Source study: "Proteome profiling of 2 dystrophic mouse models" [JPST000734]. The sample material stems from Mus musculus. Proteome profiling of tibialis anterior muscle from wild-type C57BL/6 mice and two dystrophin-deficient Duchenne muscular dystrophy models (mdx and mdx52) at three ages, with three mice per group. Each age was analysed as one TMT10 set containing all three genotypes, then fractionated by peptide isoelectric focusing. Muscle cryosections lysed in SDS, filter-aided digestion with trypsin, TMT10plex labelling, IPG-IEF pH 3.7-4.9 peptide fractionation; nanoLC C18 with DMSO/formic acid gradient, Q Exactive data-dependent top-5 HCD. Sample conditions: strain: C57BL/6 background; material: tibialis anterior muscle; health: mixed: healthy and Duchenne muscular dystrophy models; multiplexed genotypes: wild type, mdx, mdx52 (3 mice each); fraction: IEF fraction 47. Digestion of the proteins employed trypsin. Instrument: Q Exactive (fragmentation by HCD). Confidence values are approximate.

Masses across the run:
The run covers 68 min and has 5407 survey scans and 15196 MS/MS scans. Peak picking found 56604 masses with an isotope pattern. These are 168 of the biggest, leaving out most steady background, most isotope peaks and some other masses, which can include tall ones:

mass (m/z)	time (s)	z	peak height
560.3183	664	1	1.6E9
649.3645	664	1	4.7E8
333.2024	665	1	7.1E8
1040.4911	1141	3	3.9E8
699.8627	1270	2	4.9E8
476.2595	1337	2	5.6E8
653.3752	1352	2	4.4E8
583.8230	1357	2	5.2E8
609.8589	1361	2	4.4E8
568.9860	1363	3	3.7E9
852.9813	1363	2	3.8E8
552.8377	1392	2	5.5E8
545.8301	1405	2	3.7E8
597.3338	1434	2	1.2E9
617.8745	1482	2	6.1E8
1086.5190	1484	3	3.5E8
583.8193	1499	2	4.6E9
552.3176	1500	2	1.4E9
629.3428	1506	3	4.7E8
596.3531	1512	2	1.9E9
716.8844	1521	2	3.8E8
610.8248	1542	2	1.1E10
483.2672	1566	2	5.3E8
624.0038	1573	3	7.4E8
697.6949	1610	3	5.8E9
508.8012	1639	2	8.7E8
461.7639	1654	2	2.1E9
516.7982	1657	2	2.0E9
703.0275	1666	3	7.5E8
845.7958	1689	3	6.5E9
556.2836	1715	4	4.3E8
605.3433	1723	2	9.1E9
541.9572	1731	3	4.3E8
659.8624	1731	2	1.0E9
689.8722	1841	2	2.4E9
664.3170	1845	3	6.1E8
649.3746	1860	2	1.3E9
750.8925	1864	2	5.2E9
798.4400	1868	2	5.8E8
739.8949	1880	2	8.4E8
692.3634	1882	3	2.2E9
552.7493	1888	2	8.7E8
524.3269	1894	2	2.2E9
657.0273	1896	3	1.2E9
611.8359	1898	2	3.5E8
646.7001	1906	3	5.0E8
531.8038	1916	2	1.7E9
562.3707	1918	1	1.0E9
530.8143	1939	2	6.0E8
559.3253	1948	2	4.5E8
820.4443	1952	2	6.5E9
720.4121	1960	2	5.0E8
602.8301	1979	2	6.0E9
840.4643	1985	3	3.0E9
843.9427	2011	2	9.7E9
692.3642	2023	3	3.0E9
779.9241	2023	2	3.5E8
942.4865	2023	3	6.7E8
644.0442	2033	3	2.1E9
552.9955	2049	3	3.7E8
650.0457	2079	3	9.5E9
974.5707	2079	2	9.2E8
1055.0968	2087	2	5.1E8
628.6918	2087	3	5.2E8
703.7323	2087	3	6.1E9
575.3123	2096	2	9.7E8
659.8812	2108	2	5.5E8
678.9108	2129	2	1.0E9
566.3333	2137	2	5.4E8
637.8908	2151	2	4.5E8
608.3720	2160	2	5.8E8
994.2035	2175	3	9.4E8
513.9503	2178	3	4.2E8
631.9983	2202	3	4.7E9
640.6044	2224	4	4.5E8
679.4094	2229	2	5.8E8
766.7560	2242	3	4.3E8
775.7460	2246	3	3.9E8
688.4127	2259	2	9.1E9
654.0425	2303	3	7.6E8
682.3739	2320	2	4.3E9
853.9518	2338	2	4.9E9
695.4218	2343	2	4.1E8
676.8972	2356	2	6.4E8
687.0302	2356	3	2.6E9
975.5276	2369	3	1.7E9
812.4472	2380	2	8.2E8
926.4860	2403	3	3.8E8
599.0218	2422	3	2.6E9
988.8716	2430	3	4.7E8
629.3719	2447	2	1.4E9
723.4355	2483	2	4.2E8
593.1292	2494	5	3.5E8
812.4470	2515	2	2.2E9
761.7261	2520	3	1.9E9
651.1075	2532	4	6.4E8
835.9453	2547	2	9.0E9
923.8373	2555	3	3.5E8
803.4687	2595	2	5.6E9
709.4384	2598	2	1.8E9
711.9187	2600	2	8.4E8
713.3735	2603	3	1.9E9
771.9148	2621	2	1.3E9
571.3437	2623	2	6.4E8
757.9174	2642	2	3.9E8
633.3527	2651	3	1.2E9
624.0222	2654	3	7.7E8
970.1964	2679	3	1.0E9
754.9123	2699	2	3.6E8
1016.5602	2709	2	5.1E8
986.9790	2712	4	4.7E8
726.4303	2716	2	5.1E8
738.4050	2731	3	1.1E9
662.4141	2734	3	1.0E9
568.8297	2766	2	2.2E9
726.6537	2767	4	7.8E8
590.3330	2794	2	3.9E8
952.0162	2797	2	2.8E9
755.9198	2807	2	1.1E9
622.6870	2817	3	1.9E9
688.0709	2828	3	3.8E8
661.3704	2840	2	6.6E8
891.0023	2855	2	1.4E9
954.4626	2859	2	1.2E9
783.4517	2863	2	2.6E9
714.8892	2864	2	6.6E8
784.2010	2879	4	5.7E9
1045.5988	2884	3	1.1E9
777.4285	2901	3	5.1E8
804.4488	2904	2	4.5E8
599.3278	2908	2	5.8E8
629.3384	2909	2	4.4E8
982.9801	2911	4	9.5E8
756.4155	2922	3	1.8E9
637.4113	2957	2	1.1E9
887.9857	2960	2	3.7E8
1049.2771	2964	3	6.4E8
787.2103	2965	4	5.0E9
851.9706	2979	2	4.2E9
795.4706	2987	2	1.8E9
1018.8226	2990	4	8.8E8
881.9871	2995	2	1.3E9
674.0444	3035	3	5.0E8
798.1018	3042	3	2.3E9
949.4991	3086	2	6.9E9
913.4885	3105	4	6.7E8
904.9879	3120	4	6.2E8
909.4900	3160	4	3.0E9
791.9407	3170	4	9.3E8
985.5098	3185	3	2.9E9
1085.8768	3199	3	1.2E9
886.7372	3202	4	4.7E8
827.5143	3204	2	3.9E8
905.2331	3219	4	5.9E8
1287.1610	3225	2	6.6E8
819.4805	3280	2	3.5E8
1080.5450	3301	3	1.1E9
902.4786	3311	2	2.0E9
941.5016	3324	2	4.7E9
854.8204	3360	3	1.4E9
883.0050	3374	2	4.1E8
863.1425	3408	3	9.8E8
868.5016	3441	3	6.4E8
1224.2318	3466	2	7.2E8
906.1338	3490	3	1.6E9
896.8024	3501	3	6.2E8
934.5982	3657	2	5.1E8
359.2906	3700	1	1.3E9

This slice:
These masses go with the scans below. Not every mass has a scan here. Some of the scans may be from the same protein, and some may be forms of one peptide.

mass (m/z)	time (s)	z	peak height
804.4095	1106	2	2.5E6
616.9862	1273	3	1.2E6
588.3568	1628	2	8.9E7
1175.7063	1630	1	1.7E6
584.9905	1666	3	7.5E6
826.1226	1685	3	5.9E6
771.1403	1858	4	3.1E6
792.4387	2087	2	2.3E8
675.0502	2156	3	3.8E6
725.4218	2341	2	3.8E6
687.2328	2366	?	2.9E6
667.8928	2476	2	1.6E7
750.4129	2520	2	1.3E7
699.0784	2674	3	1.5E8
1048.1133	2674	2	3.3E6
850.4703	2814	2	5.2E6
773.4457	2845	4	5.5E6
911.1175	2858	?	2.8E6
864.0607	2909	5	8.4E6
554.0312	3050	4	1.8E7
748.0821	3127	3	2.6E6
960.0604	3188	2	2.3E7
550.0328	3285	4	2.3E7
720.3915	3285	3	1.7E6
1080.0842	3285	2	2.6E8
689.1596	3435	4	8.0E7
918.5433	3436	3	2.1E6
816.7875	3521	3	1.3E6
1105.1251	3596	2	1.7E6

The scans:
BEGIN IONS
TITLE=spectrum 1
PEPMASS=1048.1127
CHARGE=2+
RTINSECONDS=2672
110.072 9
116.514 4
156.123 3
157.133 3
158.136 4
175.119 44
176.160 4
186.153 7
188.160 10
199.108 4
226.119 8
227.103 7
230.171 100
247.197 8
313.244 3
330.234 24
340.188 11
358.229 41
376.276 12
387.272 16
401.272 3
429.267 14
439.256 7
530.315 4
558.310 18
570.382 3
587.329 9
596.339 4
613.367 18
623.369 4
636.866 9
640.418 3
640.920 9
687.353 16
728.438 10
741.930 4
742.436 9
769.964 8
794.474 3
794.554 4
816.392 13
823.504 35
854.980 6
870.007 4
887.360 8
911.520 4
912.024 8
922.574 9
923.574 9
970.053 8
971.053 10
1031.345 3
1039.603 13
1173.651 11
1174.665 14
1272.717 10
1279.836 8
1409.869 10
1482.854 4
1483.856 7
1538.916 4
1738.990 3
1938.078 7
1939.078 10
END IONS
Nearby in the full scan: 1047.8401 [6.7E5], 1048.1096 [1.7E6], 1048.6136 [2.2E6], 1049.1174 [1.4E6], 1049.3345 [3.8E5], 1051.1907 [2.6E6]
Likeliest peptide: [TMT6plex]-QAEEEK[TMT6plex]VPLPELVR
Probability: 0.99
Protein: Ubiquitin carboxyl-terminal hydrolase 5 (Usp5, P56399)
Fragment ions: y1 = 175.119; internal PE-CO = 199.108; internal PE = 227.103; intact tag = 230.171; a1 = 330.234; internal LPE = 340.188; b1 = 358.229; y3 = 387.272; a2 = 401.272; b2 = 429.267; internal PELV = 439.256; a3 = 530.315; b3 = 558.310; y5-NH3 = 596.339; y5 = 613.367; b7²⁺ = 636.866; y9²⁺ = 640.418; b4 = 687.353; b9²⁺ = 741.930; b5 = 816.392; y7 = 823.504; b11²⁺ = 854.980; b12²⁺ = 911.520; y8 = 922.574; y8 iso1 = 923.574; parent-NH3²⁺ = 1039.603; b6 = 1173.651; b7 = 1272.717; y9 = 1279.836; b9 = 1482.854

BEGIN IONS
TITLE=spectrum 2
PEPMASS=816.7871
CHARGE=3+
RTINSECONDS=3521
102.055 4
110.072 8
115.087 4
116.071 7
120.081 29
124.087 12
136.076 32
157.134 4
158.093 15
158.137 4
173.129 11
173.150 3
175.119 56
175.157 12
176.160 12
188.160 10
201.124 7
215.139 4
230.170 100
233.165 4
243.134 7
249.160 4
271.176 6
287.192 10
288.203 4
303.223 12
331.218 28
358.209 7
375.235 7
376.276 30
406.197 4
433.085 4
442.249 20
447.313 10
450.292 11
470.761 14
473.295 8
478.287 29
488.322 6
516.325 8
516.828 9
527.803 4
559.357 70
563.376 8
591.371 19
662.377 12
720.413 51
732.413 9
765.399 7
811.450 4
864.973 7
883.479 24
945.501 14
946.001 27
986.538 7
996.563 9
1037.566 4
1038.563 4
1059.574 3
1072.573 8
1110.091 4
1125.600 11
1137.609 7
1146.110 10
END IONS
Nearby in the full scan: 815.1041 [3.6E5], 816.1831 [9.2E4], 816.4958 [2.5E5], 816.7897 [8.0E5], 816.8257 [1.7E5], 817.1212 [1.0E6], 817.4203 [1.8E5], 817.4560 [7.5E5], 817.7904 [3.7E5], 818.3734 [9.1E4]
Likeliest peptide: [TMT6plex]-TFLEYLEYEK[TMT6plex]DALSIR
Probability: 0.99
Protein: Rab3 GTPase-activating protein non-catalytic subunit (Rab3gap2, Q8BMG7)
Fragment ions: immonium E = 102.055; immonium F = 120.081; immonium Y = 136.076; y1-NH3 = 158.093; internal LS-CO = 173.129; y1 = 175.119; internal LS = 201.124; internal LE-CO = 215.139; intact tag = 230.170; internal LE = 243.134; y2-NH3 = 271.176; y2 = 288.203; a1 = 303.223; b1 = 331.218; y3-NH3 = 358.209; y3 = 375.235; internal LEY = 406.197; a2 = 450.292; internal K[TMT6plex]D = 473.295; b2 = 478.287; y4 = 488.322; y7²⁺ = 516.325; y7²⁺ iso1 = 516.828; y5 = 559.357; a3 = 563.376; b3 = 591.371; y9²⁺ = 662.377; b4 = 720.413; internal YEK[TMT6plex]D = 765.399; y12²⁺ = 864.973; b5 = 883.479; b11²⁺ = 945.501; b11²⁺ iso1 = 946.001; b6 = 996.563; b13²⁺ = 1037.566; y15²⁺ = 1059.574; b14-NH3²⁺ = 1072.573; b7 = 1125.600

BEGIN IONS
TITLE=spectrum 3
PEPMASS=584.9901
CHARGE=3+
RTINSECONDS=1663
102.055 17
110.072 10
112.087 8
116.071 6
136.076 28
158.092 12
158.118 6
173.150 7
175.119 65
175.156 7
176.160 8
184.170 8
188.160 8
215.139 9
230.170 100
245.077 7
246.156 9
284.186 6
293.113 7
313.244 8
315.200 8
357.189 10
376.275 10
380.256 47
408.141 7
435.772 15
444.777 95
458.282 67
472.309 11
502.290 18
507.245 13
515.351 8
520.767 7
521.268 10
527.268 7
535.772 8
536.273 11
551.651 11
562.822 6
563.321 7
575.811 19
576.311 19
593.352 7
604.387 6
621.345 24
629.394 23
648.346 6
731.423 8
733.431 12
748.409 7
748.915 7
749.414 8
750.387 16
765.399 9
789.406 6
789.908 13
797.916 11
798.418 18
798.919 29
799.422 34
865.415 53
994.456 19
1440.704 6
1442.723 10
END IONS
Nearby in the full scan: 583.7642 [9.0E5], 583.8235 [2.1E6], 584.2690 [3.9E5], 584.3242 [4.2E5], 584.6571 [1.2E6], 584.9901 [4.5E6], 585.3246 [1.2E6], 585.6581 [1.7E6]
Likeliest peptide: [TMT6plex]-K[Succinyl]YEDEINK[TMT6plex]R
Probability: 0.90
Protein: Keratin, type II cytoskeletal 1 (KRT1, P04264, Homo sapiens) (or a close relative), a common contaminant
Fragment ions: immonium E = 102.055; immonium R-NH3 = 112.087; immonium Y = 136.076; y1-NH3 = 158.092; y1 = 175.119; intact tag = 230.170; internal ED = 245.077; internal YE = 293.113; y3-NH3²⁺ = 315.200; y4²⁺ = 380.256; internal YED = 408.141; y5-H2O²⁺ = 435.772; y5²⁺ = 444.777; b1 = 458.282; internal NK[TMT6plex] = 472.309; y6²⁺ = 502.290; y2-NH3 = 515.351; a2 = 593.352; b2 = 621.345; y3-NH3 = 629.394; y8²⁺ = 648.346; b3 = 750.387; b4 = 865.415; b5 = 994.456

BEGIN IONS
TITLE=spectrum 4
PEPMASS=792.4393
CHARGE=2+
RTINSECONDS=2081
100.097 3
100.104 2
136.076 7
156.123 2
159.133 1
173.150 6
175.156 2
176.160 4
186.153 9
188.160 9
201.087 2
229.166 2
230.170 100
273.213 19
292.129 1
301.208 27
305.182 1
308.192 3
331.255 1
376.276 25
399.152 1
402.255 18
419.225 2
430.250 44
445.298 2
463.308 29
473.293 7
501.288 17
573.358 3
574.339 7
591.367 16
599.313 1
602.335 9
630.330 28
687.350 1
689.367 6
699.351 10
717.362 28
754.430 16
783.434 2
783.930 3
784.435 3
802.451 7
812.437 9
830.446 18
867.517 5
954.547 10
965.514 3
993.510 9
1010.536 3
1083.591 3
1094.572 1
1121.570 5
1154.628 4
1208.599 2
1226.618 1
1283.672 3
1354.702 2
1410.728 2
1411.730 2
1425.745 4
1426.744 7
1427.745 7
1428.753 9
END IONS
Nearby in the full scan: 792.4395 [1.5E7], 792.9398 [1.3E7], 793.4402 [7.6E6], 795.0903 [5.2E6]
Likeliest peptide: [TMT6plex]-AEAESLYQSK[TMT6plex]
Probability: 0.99
Protein: Keratin, type II cytoskeletal 1 (KRT1, P04264, Homo sapiens) (or a close relative), a common contaminant
Fragment ions: immonium Y = 136.076; internal EA = 201.087; intact tag = 230.170; a1 = 273.213; internal YQ = 292.129; b1 = 301.208; y1 = 376.276; a2 = 402.255; b2 = 430.250; y2-H2O = 445.298; y2 = 463.308; a3 = 473.293; b3 = 501.288; y3-H2O = 573.358; y3-NH3 = 574.339; y3 = 591.367; a4 = 602.335; b4 = 630.330; a5 = 689.367; b5-H2O = 699.351; b5 = 717.362; y4 = 754.430; parent-H2O²⁺ = 783.434; parent-NH3²⁺ = 783.930; parent-NH3²⁺ iso1 = 784.435; a6 = 802.451; b6-H2O = 812.437; b6 = 830.446; y5 = 867.517; y6 = 954.547; a7 = 965.514; b7 = 993.510; y7 = 1083.591; b8 = 1121.570; y8 = 1154.628; b9 = 1208.599; y9 = 1283.672

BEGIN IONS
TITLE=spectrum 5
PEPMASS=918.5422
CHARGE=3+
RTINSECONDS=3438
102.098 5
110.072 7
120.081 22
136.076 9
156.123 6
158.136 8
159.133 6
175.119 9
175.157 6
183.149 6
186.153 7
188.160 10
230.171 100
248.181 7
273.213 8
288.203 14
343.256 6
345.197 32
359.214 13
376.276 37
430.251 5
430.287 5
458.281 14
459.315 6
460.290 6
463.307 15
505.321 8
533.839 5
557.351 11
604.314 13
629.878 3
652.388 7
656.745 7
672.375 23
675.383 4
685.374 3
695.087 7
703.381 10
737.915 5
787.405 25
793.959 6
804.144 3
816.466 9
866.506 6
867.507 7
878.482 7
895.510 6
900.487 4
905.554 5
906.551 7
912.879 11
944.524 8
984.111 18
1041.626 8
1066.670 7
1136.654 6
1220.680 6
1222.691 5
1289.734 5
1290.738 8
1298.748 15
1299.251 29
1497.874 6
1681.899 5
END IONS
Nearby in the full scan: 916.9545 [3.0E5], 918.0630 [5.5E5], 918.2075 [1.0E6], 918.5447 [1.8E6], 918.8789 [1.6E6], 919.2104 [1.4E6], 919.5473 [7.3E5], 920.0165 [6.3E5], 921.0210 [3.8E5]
Likeliest peptide: [TMT6plex]-DLVDDLK[TMT6plex]SELTGK[TMT6plex]FEK[TMT6plex]
Probability: 0.99
Protein: Annexin A5 (Anxa5, P48036)
Fragment ions: immonium F = 120.081; intact tag = 230.171; b1 = 345.197; y1 = 376.276; a2 = 430.287; b2 = 458.281; y2 = 505.321; y5²⁺ = 533.839; b3 = 557.351; y3 = 652.388; b4 = 672.375; b5 = 787.405; b10²⁺ = 793.959; b6 = 900.487; y11²⁺ = 984.111; y12²⁺ = 1041.626; y5 = 1066.670

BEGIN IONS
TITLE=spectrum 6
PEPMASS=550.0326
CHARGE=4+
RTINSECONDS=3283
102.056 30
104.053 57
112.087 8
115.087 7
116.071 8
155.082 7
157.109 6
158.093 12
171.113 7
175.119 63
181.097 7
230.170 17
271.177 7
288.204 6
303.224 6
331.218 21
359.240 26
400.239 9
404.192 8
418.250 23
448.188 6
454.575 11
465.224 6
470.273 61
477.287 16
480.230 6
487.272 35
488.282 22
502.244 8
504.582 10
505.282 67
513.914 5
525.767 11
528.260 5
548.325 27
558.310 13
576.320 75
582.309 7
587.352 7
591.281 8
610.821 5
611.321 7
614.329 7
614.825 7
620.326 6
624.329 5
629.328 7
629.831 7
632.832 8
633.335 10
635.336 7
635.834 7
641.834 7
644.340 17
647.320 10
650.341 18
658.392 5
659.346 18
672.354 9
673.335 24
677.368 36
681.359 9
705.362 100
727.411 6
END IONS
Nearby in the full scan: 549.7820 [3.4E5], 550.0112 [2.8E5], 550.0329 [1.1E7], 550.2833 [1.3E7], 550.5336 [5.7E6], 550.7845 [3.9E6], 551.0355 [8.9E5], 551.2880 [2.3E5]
Likeliest peptide: unassigned

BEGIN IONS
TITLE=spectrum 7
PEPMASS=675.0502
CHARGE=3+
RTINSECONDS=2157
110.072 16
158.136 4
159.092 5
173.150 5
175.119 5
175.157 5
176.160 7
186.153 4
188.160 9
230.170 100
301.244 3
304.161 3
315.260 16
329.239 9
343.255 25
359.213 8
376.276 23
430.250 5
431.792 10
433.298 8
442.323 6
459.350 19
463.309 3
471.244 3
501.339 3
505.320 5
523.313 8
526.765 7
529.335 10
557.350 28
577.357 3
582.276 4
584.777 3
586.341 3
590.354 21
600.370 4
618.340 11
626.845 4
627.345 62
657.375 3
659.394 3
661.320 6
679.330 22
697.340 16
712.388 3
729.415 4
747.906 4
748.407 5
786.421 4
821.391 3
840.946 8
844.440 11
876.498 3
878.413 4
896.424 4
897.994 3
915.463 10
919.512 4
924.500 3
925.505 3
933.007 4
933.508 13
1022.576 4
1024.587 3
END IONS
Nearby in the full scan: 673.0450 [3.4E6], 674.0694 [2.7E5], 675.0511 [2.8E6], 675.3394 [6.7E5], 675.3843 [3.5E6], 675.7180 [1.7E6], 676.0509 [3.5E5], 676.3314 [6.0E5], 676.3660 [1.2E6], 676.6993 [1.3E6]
Likeliest peptide: [TMT6plex]-LWAEDSTEK[TMT6plex]EK[TMT6plex]
Probability: 0.99
Protein: Protein phosphatase 1 regulatory subunit 12A (Ppp1r12a, Q9DBR7)
Fragment ions: immonium W = 159.092; intact tag = 230.170; a1 = 315.260; b1 = 343.255; y1 = 376.276; y3²⁺ = 431.792; a2 = 501.339; y2 = 505.320; b2 = 529.335; y6²⁺ = 590.354; b3 = 600.370; y8²⁺ = 712.388; b4 = 729.415; y9²⁺ = 747.906; y9²⁺ iso1 = 748.407; y10²⁺ = 840.946; b5 = 844.440

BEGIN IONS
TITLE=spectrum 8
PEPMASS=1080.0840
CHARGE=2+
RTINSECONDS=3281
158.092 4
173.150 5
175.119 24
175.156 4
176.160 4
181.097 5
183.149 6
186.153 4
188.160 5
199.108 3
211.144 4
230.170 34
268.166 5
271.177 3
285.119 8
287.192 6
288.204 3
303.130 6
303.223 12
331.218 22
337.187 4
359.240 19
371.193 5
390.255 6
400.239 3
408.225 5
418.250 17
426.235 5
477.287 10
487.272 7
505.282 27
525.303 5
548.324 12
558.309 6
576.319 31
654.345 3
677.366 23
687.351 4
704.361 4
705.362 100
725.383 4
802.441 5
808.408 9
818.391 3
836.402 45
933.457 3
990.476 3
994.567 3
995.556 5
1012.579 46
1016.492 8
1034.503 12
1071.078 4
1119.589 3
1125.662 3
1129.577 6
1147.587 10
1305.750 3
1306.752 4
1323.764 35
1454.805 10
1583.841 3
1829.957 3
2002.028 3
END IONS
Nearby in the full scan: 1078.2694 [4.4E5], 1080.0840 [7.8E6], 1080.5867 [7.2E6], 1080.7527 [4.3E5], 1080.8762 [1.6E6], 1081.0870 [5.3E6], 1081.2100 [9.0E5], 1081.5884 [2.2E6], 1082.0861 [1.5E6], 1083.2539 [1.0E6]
Likeliest peptide: [TMT6plex]-TSSAEMPTIPLGSAVEAIR
Probability: 0.99
Protein: MICOS complex subunit Mic60 (Immt, Q8CAQ8)
Fragment ions: y1-NH3 = 158.092; y1 = 175.119; internal PT-H2O = 181.097; internal IP-CO = 183.149; internal PT = 199.108; internal IP = 211.144; intact tag = 230.170; internal PLG = 268.166; y2-NH3 = 271.177; y2 = 288.204; a1 = 303.223; b1 = 331.218; y3 = 359.240; internal AVEA = 371.193; a2 = 390.255; b2-H2O = 400.239; b2 = 418.250; internal PLGSA = 426.235; a3 = 477.287; b3-H2O = 487.272; b3 = 505.282; internal PLGSAV = 525.303; a4 = 548.324; b4-H2O = 558.309; b4 = 576.319; a5 = 677.366; b5-H2O = 687.351; b5 = 705.362; y8 = 802.441; a6 = 808.408; b6-H2O = 818.391; b6 = 836.402; b7 = 933.457; y10-H2O = 994.567; y10-NH3 = 995.556; y10 = 1012.579; b8-H2O = 1016.492; b8 = 1034.503; parent-H2O²⁺ = 1071.078; a9 = 1119.589; y11 = 1125.662; b9-H2O = 1129.577; b9 = 1147.587; y13-H2O = 1305.750; y13-H2O iso1 = 1306.752; y13 = 1323.764; y14 = 1454.805; y15 = 1583.841

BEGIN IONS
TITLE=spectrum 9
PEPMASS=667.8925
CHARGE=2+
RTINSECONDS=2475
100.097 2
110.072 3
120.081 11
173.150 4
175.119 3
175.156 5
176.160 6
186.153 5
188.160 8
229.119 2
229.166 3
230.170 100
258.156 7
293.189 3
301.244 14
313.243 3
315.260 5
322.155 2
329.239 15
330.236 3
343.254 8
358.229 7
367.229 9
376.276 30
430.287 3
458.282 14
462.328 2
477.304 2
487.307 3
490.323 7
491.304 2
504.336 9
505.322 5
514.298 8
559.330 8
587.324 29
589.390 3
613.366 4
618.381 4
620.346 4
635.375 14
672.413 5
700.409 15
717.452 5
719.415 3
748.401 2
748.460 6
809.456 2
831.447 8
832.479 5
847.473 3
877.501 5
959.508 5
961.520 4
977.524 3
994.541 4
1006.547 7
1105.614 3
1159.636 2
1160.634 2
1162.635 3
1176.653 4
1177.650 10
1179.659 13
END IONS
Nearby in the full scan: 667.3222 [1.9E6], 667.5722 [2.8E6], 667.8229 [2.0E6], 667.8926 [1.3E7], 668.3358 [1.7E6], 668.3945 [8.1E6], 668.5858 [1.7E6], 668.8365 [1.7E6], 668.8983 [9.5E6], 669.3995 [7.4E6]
Likeliest peptide: [TMT6plex]-VEEIMQK[TMT6plex]
Probability: 0.99
Protein: Protein phosphatase 1B (Ppm1b, P36993)
Fragment ions: intact tag = 230.170; a1 = 301.244; b1 = 329.239; y1 = 376.276; a2 = 430.287; b2 = 458.282; y2-NH3 = 487.307; y2 = 504.336; a3 = 559.330; b3 = 587.324; y3 = 635.375; a4 = 672.413; b4 = 700.409; y4 = 748.460; b5 = 831.447; y5 = 877.501; b6 = 959.508; y6 = 1006.547

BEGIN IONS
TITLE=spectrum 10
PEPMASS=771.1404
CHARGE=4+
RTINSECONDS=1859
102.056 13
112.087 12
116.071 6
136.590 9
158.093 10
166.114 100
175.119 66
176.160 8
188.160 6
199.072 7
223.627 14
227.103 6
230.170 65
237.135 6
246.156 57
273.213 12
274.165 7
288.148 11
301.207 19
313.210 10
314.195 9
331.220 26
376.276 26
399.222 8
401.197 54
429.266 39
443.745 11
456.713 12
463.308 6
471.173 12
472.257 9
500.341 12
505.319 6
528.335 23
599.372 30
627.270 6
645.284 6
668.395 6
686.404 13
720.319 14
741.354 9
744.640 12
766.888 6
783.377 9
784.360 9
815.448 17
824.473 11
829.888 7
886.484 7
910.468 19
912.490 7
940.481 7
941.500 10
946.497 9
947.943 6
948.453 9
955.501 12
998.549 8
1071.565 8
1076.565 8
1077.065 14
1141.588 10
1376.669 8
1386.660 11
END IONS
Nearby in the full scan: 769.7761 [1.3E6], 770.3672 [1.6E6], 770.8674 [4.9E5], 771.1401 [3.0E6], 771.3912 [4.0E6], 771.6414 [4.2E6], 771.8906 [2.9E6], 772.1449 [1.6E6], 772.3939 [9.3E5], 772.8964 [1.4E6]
Likeliest peptide: [TMT6plex]-AQVASEAGAGVPRPSGASSLEEPEEDRR
Probability: 0.99
Protein: EH domain binding protein 1-like 1 (Ehbp1l1, E9QP49)
Fragment ions: immonium E = 102.056; immonium R-NH3 = 112.087; y1-NH3 = 158.093; y2²⁺ = 166.114; y1 = 175.119; y3²⁺ = 223.627; internal EP = 227.103; intact tag = 230.170; a1 = 273.213; y4²⁺ = 288.148; b1 = 301.207; y2-H2O = 313.210; y2-NH3 = 314.195; y2 = 331.220; y6²⁺ = 401.197; b2 = 429.266; y7-H2O²⁺ = 456.713; internal PEED = 471.173; a3 = 500.341; b3 = 528.335; b4 = 599.372; internal PEEDR = 627.270; b5-H2O = 668.395; b5 = 686.404; parent-NH3⁴⁺ = 766.888; y6-H2O = 783.377; y6-NH3 = 784.360; b6 = 815.448; y15²⁺ = 829.888; b7 = 886.484; b19-H2O²⁺ = 946.497; y17-NH3²⁺ = 947.943; y17-NH3²⁺ iso1 = 948.453; b19²⁺ = 955.501; b10 = 1071.565; b21²⁺ = 1076.565; b21²⁺ iso1 = 1077.065

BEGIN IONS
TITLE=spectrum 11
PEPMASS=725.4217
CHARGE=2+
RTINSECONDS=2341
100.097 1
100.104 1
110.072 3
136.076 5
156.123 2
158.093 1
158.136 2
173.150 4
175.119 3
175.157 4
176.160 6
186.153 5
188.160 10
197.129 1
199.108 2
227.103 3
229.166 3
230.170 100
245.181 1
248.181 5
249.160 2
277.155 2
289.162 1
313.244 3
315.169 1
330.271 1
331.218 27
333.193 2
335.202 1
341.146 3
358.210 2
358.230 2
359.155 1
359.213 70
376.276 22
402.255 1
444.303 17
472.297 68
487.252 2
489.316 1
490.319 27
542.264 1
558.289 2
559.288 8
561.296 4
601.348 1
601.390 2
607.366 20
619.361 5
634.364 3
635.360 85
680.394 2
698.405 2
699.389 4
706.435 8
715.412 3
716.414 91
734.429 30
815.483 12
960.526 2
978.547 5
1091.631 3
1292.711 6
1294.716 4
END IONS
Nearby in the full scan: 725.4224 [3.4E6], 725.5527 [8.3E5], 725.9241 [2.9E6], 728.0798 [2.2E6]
Likeliest peptide: [TMT6plex]-ELYVPENK[TMT6plex]
Probability: 0.99
Protein: Bifunctional 3'-phosphoadenosine 5'-phosphosulfate synthase 1 (Papss1, Q60967)
Fragment ions: immonium Y = 136.076; internal VP = 197.129; internal PE-CO = 199.108; internal PE = 227.103; intact tag = 230.170; internal LY-CO = 249.160; internal LY = 277.155; a1 = 331.218; internal PEN = 341.146; b1 = 359.213; y1 = 376.276; a2 = 444.303; b2 = 472.297; y2 = 490.319; y3-H2O = 601.348; a3 = 607.366; y3 = 619.361; b3 = 635.360; y4-H2O = 698.405; y4-NH3 = 699.389; a4 = 706.435; y4 = 716.414; b4 = 734.429; y5 = 815.483; b6 = 960.526; y6 = 978.547; y7 = 1091.631

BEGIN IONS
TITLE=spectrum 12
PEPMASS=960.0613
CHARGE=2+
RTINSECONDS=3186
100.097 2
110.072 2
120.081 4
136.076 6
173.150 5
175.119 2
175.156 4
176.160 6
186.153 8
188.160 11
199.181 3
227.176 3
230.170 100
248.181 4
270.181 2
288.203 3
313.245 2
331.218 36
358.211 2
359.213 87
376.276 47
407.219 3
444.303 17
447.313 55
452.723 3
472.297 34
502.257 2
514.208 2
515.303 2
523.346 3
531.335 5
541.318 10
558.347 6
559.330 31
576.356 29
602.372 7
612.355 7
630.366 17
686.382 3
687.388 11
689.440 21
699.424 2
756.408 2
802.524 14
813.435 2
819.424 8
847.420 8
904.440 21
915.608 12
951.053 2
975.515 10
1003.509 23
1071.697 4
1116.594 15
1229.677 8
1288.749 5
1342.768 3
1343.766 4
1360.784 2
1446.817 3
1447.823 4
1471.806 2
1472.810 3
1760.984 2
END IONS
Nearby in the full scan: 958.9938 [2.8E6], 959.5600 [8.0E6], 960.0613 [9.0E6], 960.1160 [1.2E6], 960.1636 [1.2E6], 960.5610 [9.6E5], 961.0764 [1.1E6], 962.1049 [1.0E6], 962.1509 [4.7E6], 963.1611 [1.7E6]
Likeliest peptide: [TMT6plex]-EISAGC[Carbamidomethyl]GVLLIEAK[TMT6plex] with an M+1 precursor
Probability: 0.99
Protein: EH domain binding protein 1-like 1 (Ehbp1l1, E9QP49)
Fragment ions: internal LL-CO = 199.181; internal LL = 227.176; intact tag = 230.170; internal GVL = 270.181; a1 = 331.218; b1 = 359.213; y1 = 376.276; a2 = 444.303; y2 = 447.313; b2 = 472.297; a3 = 531.335; b3-H2O = 541.318; y3-H2O = 558.347; b3 = 559.330; y3 = 576.356; a4 = 602.372; b4-H2O = 612.355; b4 = 630.366; b5 = 687.388; y4 = 689.440; y5 = 802.524; a6 = 819.424; b6 = 847.420; b7 = 904.440; y6 = 915.608; parent-NH3²⁺ = 951.053; a8 = 975.515; b8 = 1003.509; y8 = 1071.697; b9 = 1116.594; b10 = 1229.677; y10 = 1288.749; b11 = 1342.768; b11 iso1 = 1343.766; y12 = 1446.817; y12 iso1 = 1447.823; b12 = 1471.806; b12 iso1 = 1472.810

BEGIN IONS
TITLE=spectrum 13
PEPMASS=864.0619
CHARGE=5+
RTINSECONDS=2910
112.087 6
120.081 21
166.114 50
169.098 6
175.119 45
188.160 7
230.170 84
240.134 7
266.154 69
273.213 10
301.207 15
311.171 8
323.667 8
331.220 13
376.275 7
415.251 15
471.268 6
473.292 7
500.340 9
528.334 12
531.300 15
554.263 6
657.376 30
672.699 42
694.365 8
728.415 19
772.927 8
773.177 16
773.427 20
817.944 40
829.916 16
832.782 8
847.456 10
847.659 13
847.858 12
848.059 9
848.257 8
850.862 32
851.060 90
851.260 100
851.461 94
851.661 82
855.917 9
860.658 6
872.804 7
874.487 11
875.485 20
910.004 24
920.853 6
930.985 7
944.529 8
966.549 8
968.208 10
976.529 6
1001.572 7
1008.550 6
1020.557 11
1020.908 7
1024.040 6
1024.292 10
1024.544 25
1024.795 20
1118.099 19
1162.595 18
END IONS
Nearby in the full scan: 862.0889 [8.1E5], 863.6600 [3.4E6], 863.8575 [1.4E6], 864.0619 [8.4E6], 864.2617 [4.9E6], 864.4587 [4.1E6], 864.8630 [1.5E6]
Likeliest peptide: [TMT6plex]-ANLEAFTADK[TMT6plex]DIAITSDK[TMT6plex]PAAAVGM[Oxidation]AGSFTDAERR with an M+2 precursor
Probability: 0.85
Close rivals: [TMT6plex]-ANLEAFTADK[TMT6plex]DIAITSDK[TMT6plex]P[Oxidation]AAAVGMAGSFTDAERR with an M+2 precursor [0.10]
Localization is not certain.
Protein: Kinesin-1 heavy chain (Kif5b, Q61768)
Fragment ions for the leading candidate: immonium R-NH3 = 112.087; immonium F = 120.081; y2²⁺ = 166.114; y1 = 175.119; intact tag = 230.170; internal PAA = 240.134; y4²⁺ = 266.154; a1 = 273.213; b1 = 301.207; internal PAAA = 311.171; y5²⁺ = 323.667; y2 = 331.220; b2 = 415.251; a3 = 500.340; b3 = 528.334; y4 = 531.300; b4 = 657.376; b5 = 728.415; b11²⁺ = 817.944; parent-CH4SO⁵⁺ = 850.862; parent-CH4SO⁵⁺ iso1 = 851.060; parent-CH4SO⁵⁺ iso2 = 851.260; parent-CH4SO⁵⁺ iso3 = 851.461; b12²⁺ = 874.487; b6 = 875.485; b13²⁺ = 910.004; b20³⁺ = 920.853; b21³⁺ = 944.529; b14²⁺ = 966.549; b22³⁺ = 968.208; b7 = 976.529; b15-NH3²⁺ = 1008.550; b17²⁺ = 1118.099; b9 = 1162.595

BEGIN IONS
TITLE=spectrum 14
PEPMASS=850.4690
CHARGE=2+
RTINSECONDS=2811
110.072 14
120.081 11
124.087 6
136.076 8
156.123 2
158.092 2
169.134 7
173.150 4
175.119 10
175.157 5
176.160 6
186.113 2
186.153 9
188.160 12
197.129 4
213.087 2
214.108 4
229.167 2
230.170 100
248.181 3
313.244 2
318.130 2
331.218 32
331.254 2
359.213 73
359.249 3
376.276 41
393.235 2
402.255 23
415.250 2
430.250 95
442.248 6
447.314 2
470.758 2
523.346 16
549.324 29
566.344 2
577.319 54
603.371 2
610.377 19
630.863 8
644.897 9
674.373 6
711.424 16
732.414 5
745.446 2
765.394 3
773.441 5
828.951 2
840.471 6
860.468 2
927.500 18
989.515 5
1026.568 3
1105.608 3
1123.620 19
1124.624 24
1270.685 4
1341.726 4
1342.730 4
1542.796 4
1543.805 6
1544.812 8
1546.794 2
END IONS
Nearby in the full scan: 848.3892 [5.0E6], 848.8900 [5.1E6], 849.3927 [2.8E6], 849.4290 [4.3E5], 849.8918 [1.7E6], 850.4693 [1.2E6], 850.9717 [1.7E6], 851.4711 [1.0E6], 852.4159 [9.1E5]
Likeliest peptide: [TMT6plex]-EAFPVSETSFK[TMT6plex]
Probability: 0.99
Protein: TBC1 domain family member 1 (Tbc1d1, Q60949)
Fragment ions: immonium F = 120.081; internal PV-CO = 169.134; internal PV = 197.129; intact tag = 230.170; internal SET = 318.130; a1 = 331.218; b1 = 359.213; y1-NH3 = 359.249; y1 = 376.276; a2 = 402.255; b2 = 430.250; y2 = 523.346; a3 = 549.324; b3 = 577.319; y3 = 610.377; b4 = 674.373; y4 = 711.424; a5 = 745.446; b5 = 773.441; y5 = 840.471; b6 = 860.468; y6 = 927.500; b7 = 989.515; y7 = 1026.568; y8-H2O = 1105.608; y8 = 1123.620; y8 iso1 = 1124.624; y9 = 1270.685; y10 = 1341.726; y10 iso1 = 1342.730

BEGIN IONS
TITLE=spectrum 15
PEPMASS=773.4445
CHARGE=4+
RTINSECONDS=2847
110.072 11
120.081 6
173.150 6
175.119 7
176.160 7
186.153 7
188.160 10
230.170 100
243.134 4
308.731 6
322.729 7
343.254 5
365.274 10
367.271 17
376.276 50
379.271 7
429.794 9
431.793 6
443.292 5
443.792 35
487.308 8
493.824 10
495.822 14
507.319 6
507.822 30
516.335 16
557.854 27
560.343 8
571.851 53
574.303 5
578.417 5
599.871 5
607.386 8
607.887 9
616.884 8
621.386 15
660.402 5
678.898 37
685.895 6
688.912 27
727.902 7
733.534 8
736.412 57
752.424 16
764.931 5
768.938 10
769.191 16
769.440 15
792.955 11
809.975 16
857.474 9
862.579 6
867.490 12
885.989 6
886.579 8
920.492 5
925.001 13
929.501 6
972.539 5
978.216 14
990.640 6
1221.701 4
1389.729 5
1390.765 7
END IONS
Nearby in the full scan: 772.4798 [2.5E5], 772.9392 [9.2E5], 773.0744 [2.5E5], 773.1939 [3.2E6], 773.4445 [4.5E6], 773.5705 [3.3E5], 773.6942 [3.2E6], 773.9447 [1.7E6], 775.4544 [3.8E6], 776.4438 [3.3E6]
Likeliest peptide: [TMT6plex]-AHSNILK[TMT6plex]TAM[Oxidation]DNSEIAGEK[TMT6plex]K[TMT6plex] with an M+1 precursor
Probability: 0.80
Protein: MICOS complex subunit Mic60 (Immt, Q8CAQ8), if the peptide is right
Fragment ions: immonium H = 110.072; intact tag = 230.170; y2²⁺ = 367.271; y1 = 376.276; y3²⁺ = 431.793; y5-NH3²⁺ = 487.308; y5²⁺ = 495.822; y7-H2O²⁺ = 607.887; y7²⁺ = 616.884; y8²⁺ = 660.402; y2 = 733.534; b5 = 752.424; parent-NH3⁴⁺ = 768.938; parent-NH3⁴⁺ iso1 = 769.191; parent-NH3⁴⁺ iso2 = 769.440; y3 = 862.579; b12²⁺ = 885.989; b13-H2O²⁺ = 920.492; b13²⁺ = 929.501; y5 = 990.640

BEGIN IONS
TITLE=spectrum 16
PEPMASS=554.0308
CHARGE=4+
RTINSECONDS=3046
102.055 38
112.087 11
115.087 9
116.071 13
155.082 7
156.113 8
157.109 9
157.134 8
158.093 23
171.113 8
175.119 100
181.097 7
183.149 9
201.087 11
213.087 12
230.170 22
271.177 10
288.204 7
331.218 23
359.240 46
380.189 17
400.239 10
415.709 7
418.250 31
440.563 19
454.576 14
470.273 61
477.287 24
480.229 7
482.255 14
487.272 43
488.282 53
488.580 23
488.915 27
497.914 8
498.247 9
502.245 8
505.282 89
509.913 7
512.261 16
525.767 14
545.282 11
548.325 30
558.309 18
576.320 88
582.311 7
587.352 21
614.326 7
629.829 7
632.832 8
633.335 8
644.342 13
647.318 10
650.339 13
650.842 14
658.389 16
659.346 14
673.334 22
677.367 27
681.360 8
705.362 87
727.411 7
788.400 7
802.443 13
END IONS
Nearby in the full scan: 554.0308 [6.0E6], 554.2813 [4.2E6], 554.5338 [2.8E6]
Likeliest peptide: unknown

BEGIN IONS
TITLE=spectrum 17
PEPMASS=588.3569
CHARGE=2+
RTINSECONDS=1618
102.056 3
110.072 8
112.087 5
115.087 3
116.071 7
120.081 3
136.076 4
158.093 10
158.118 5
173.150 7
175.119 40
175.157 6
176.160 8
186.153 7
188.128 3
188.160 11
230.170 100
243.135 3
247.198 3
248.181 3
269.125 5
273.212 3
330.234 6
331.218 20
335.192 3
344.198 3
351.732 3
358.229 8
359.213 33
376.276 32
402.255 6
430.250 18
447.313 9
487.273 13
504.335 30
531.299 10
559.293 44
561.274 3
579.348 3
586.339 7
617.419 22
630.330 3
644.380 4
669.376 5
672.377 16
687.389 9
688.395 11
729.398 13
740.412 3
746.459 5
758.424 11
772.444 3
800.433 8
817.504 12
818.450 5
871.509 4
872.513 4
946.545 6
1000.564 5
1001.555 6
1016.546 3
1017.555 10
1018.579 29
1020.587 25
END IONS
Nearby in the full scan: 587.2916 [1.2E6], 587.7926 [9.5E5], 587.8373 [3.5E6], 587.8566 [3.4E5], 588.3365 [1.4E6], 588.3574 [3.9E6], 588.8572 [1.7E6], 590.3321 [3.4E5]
Likeliest peptide: [TMT6plex]-EAELGAK[TMT6plex]
Probability: 0.99
Protein: Polyadenylate-binding protein (Pabpc4, Q6PHQ9)
Fragment ions: immonium E = 102.056; intact tag = 230.170; a1 = 331.218; b1 = 359.213; y1 = 376.276; a2 = 402.255; b2 = 430.250; y2 = 447.313; y3 = 504.335; a3 = 531.299; b3 = 559.293; parent-H2O²⁺ = 579.348; y4 = 617.419; a4 = 644.380; b4 = 672.377; b5 = 729.398; y5 = 746.459; a6 = 772.444; b6 = 800.433; y6 = 817.504

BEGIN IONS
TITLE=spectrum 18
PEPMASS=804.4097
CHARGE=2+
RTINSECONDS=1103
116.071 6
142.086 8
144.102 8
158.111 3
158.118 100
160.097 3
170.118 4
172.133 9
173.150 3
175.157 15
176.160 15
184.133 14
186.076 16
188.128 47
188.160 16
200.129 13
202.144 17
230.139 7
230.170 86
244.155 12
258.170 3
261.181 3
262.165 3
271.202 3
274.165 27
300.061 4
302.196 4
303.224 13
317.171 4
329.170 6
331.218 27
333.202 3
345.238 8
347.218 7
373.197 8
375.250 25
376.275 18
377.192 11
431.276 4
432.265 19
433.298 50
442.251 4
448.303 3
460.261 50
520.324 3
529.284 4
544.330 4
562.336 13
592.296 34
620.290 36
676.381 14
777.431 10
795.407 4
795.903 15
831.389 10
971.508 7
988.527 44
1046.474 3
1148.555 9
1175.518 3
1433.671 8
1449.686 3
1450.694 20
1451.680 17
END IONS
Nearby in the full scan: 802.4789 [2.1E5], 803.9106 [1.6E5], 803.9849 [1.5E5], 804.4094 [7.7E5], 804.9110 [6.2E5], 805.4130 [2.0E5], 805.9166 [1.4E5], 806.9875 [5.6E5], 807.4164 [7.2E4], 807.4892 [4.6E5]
Likeliest peptide: [TMT6plex]-TEC[Carbamidomethyl]PNTNEGK[TMT6plex]
Probability: 0.99
Protein: MICOS complex subunit Mic60 (Immt, Q8CAQ8)
Fragment ions: intact tag = 230.170; a1 = 303.224; b1 = 331.218; y1 = 376.275; a2 = 432.265; y2 = 433.298; b2-H2O = 442.251; b2 = 460.261; y3-H2O = 544.330; y3 = 562.336; a3 = 592.296; b3 = 620.290; y4 = 676.381; y5 = 777.431; parent-H2O²⁺ = 795.407; parent-NH3²⁺ = 795.903; b5 = 831.389; y7-NH3 = 971.508; y7 = 988.527; b7 = 1046.474; y8 = 1148.555; b8 = 1175.518

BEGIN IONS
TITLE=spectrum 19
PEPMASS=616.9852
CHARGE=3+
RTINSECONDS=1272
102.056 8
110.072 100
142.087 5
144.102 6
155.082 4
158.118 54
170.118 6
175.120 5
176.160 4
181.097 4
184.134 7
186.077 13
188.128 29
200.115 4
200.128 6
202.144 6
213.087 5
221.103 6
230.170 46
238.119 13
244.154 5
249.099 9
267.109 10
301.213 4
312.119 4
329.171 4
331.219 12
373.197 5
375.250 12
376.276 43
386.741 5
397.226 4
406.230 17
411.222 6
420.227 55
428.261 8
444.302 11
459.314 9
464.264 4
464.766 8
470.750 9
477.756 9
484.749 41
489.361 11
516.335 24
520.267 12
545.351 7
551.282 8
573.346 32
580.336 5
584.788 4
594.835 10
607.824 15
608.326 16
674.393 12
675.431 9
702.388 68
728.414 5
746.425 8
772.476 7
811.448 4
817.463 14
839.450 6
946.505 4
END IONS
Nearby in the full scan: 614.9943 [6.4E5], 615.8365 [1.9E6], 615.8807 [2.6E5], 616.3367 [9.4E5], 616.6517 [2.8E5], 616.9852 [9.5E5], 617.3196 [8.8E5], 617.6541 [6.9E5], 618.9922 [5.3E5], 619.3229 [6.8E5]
Likeliest peptide: [TMT6plex]-TLEEHEAETGM[Oxidation]K[TMT6plex]
Probability: 0.99
Protein: Homeodomain-interacting protein kinase 3 (Hipk3, Q9ERH7)
Fragment ions: immonium E = 102.056; immonium H = 110.072; intact tag = 230.170; internal EH-H2O = 249.099; internal EH = 267.109; b1 = 331.219; y1 = 376.276; b5-H2O²⁺ = 411.222; b5²⁺ = 420.227; b2 = 444.302; y2-CH4SO = 459.314; b6²⁺ = 484.749; y3-CH4SO = 516.335; b7²⁺ = 520.267; a3 = 545.351; b3 = 573.346; y3 = 580.336; b8²⁺ = 584.788; a4 = 674.393; b4 = 702.388; y5-CH4SO = 746.425; a5 = 811.448; y6-CH4SO = 817.463; b5 = 839.450; y7-CH4SO = 946.505

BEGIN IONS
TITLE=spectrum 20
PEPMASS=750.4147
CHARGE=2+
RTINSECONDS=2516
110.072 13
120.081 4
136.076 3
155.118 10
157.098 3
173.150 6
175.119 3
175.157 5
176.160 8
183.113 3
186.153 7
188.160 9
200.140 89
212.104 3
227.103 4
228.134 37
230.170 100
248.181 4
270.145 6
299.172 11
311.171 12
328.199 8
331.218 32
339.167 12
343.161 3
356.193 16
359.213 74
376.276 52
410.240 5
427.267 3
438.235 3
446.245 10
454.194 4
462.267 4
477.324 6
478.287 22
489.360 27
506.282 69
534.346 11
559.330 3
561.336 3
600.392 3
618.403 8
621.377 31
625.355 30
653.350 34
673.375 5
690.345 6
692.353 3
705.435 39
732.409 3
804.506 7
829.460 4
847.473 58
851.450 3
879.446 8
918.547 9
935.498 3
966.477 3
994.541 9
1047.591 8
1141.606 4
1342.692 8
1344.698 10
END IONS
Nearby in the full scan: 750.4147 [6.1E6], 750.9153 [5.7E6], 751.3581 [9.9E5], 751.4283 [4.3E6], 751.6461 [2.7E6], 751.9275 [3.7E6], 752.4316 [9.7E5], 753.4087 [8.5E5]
Likeliest peptide: [TMT6plex]-EFFPESGTK[TMT6plex]
Probability: 0.99
Protein: Tyrosine--tRNA ligase, mitochondrial (Yars2, Q8BYL4)
Fragment ions: immonium F = 120.081; internal PE = 227.103; intact tag = 230.170; a1 = 331.218; b1 = 359.213; y1 = 376.276; y2 = 477.324; a2 = 478.287; b2 = 506.282; y3 = 534.346; y4 = 621.377; a3 = 625.355; b3 = 653.350; y5-H2O = 732.409; y6-H2O = 829.460; y6 = 847.473; a5 = 851.450; b5 = 879.446; b6 = 966.477; y7 = 994.541; y8 = 1141.606

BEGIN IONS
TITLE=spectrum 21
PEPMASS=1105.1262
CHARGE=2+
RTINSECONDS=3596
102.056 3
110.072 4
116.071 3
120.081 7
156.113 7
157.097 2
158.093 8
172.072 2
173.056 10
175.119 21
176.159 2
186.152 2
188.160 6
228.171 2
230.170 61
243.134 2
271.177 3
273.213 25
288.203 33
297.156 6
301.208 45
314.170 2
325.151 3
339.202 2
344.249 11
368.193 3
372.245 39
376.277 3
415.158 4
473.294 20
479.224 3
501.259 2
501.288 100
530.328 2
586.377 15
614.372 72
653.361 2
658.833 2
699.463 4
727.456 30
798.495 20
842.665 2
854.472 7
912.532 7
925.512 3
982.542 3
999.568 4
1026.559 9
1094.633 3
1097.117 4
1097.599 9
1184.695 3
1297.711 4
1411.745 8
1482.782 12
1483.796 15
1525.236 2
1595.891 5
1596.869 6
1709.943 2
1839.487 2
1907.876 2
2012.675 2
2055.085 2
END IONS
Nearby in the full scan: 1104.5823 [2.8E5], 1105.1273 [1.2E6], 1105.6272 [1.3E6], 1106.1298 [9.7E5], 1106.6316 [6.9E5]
Likeliest peptide: [TMT6plex]-AAELIANSLATAGD[Dehydrated]GLIELR
Probability: 0.85
Protein: Prohibitin 1 (Phb1, P67778)
Fragment ions: immonium E = 102.056; y1-NH3 = 158.093; y1 = 175.119; intact tag = 230.170; internal EL = 243.134; y2-NH3 = 271.177; a1 = 273.213; y2 = 288.203; b1 = 301.208; internal AEL = 314.170; internal GD[Dehydrated]GL = 325.151; a2 = 344.249; b2 = 372.245; a3 = 473.294; b3 = 501.288; y4 = 530.328; a4 = 586.377; b4 = 614.372; a5 = 699.463; b5 = 727.456; b6 = 798.495; y8 = 854.472; b7 = 912.532; y9 = 925.512; b8-NH3 = 982.542; b8 = 999.568; y10 = 1026.559; b9-H2O = 1094.633; y11 = 1097.599; y13 = 1297.711; y14 = 1411.745; y15 = 1482.782; y15 iso1 = 1483.796

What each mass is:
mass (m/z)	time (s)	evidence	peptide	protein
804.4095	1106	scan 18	[TMT6plex]-TEC[Carbamidomethyl]PNTNEGK[TMT6plex]	Immt
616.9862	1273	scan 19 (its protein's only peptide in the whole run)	[TMT6plex]-TLEEHEAETGM[Oxidation]K[TMT6plex]	Hipk3 (rests on one peptide)
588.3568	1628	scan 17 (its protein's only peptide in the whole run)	[TMT6plex]-EAELGAK[TMT6plex]	Pabpc4 (rests on one peptide)
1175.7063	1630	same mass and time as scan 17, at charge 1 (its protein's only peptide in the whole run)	[TMT6plex]-EAELGAK[TMT6plex]	Pabpc4 (rests on one peptide)
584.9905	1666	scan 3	[TMT6plex]-K[Succinyl]YEDEINK[TMT6plex]R	KRT1 of Homo sapiens (or a close relative), a contaminant
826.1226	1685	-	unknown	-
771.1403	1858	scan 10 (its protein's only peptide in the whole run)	[TMT6plex]-AQVASEAGAGVPRPSGASSLEEPEEDRR	Ehbp1l1 (rests on one peptide)
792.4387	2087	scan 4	[TMT6plex]-AEAESLYQSK[TMT6plex]	KRT1 of Homo sapiens (or a close relative), a contaminant
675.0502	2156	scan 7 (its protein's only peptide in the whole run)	[TMT6plex]-LWAEDSTEK[TMT6plex]EK[TMT6plex]	Ppp1r12a (rests on one peptide)
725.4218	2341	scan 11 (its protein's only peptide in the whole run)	[TMT6plex]-ELYVPENK[TMT6plex]	Papss1 (rests on one peptide)
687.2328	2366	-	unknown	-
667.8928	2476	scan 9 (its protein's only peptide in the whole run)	[TMT6plex]-VEEIMQK[TMT6plex]	Ppm1b (rests on one peptide)
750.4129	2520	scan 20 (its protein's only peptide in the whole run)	[TMT6plex]-EFFPESGTK[TMT6plex]	Yars2 (rests on one peptide)
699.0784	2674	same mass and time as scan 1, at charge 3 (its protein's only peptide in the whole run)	[TMT6plex]-QAEEEK[TMT6plex]VPLPELVR	Usp5 (rests on one peptide)
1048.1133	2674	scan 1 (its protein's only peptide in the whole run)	[TMT6plex]-QAEEEK[TMT6plex]VPLPELVR	Usp5 (rests on one peptide)
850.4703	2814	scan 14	[TMT6plex]-EAFPVSETSFK[TMT6plex]	Tbc1d1
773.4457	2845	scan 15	[TMT6plex]-AHSNILK[TMT6plex]TAM[Oxidation]DNSEIAGEK[TMT6plex]K[TMT6plex] with an M+1 precursor (uncertain)	Immt, if the peptide is right
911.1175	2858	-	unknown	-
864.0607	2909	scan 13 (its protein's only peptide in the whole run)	[TMT6plex]-ANLEAFTADK[TMT6plex]DIAITSDK[TMT6plex]PAAAVGM[Oxidation]AGSFTDAERR with an M+2 precursor (site uncertain)	Kif5b (rests on one peptide)
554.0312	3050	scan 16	unknown	-
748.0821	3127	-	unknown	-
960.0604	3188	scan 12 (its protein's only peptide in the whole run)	[TMT6plex]-EISAGC[Carbamidomethyl]GVLLIEAK[TMT6plex] with an M+1 precursor	Ehbp1l1 (rests on one peptide)
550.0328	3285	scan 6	unknown	-
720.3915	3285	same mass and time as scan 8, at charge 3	[TMT6plex]-TSSAEMPTIPLGSAVEAIR	Immt
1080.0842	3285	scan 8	[TMT6plex]-TSSAEMPTIPLGSAVEAIR	Immt
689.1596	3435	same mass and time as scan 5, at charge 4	[TMT6plex]-DLVDDLK[TMT6plex]SELTGK[TMT6plex]FEK[TMT6plex]	Anxa5
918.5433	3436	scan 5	[TMT6plex]-DLVDDLK[TMT6plex]SELTGK[TMT6plex]FEK[TMT6plex]	Anxa5
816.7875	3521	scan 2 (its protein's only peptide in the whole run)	[TMT6plex]-TFLEYLEYEK[TMT6plex]DALSIR	Rab3gap2 (rests on one peptide)
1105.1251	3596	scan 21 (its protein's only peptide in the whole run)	[TMT6plex]-AAELIANSLATAGD[Dehydrated]GLIELR	Phb1 (rests on one peptide)

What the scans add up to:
- Scans 3 and 4: 2 peptides of Keratin, type II cytoskeletal 1 (KRT1, P04264, Homo sapiens), a common contaminant. These scans cover residues 269-277 and 367-376 of its 644 residues. 1 of the peptides could also come from a close relative.
- Scans 8 and 18: 2 peptides of MICOS complex subunit Mic60 (Immt, Q8CAQ8). These scans cover residues 170-179 and 581-599 of its 757 residues. Scan 15 may belong here too.
- Scans 10 and 12: 2 peptides of EH domain binding protein 1-like 1 (Ehbp1l1, E9QP49). These scans cover residues 792-805 and 1172-1199 of its 1718 residues.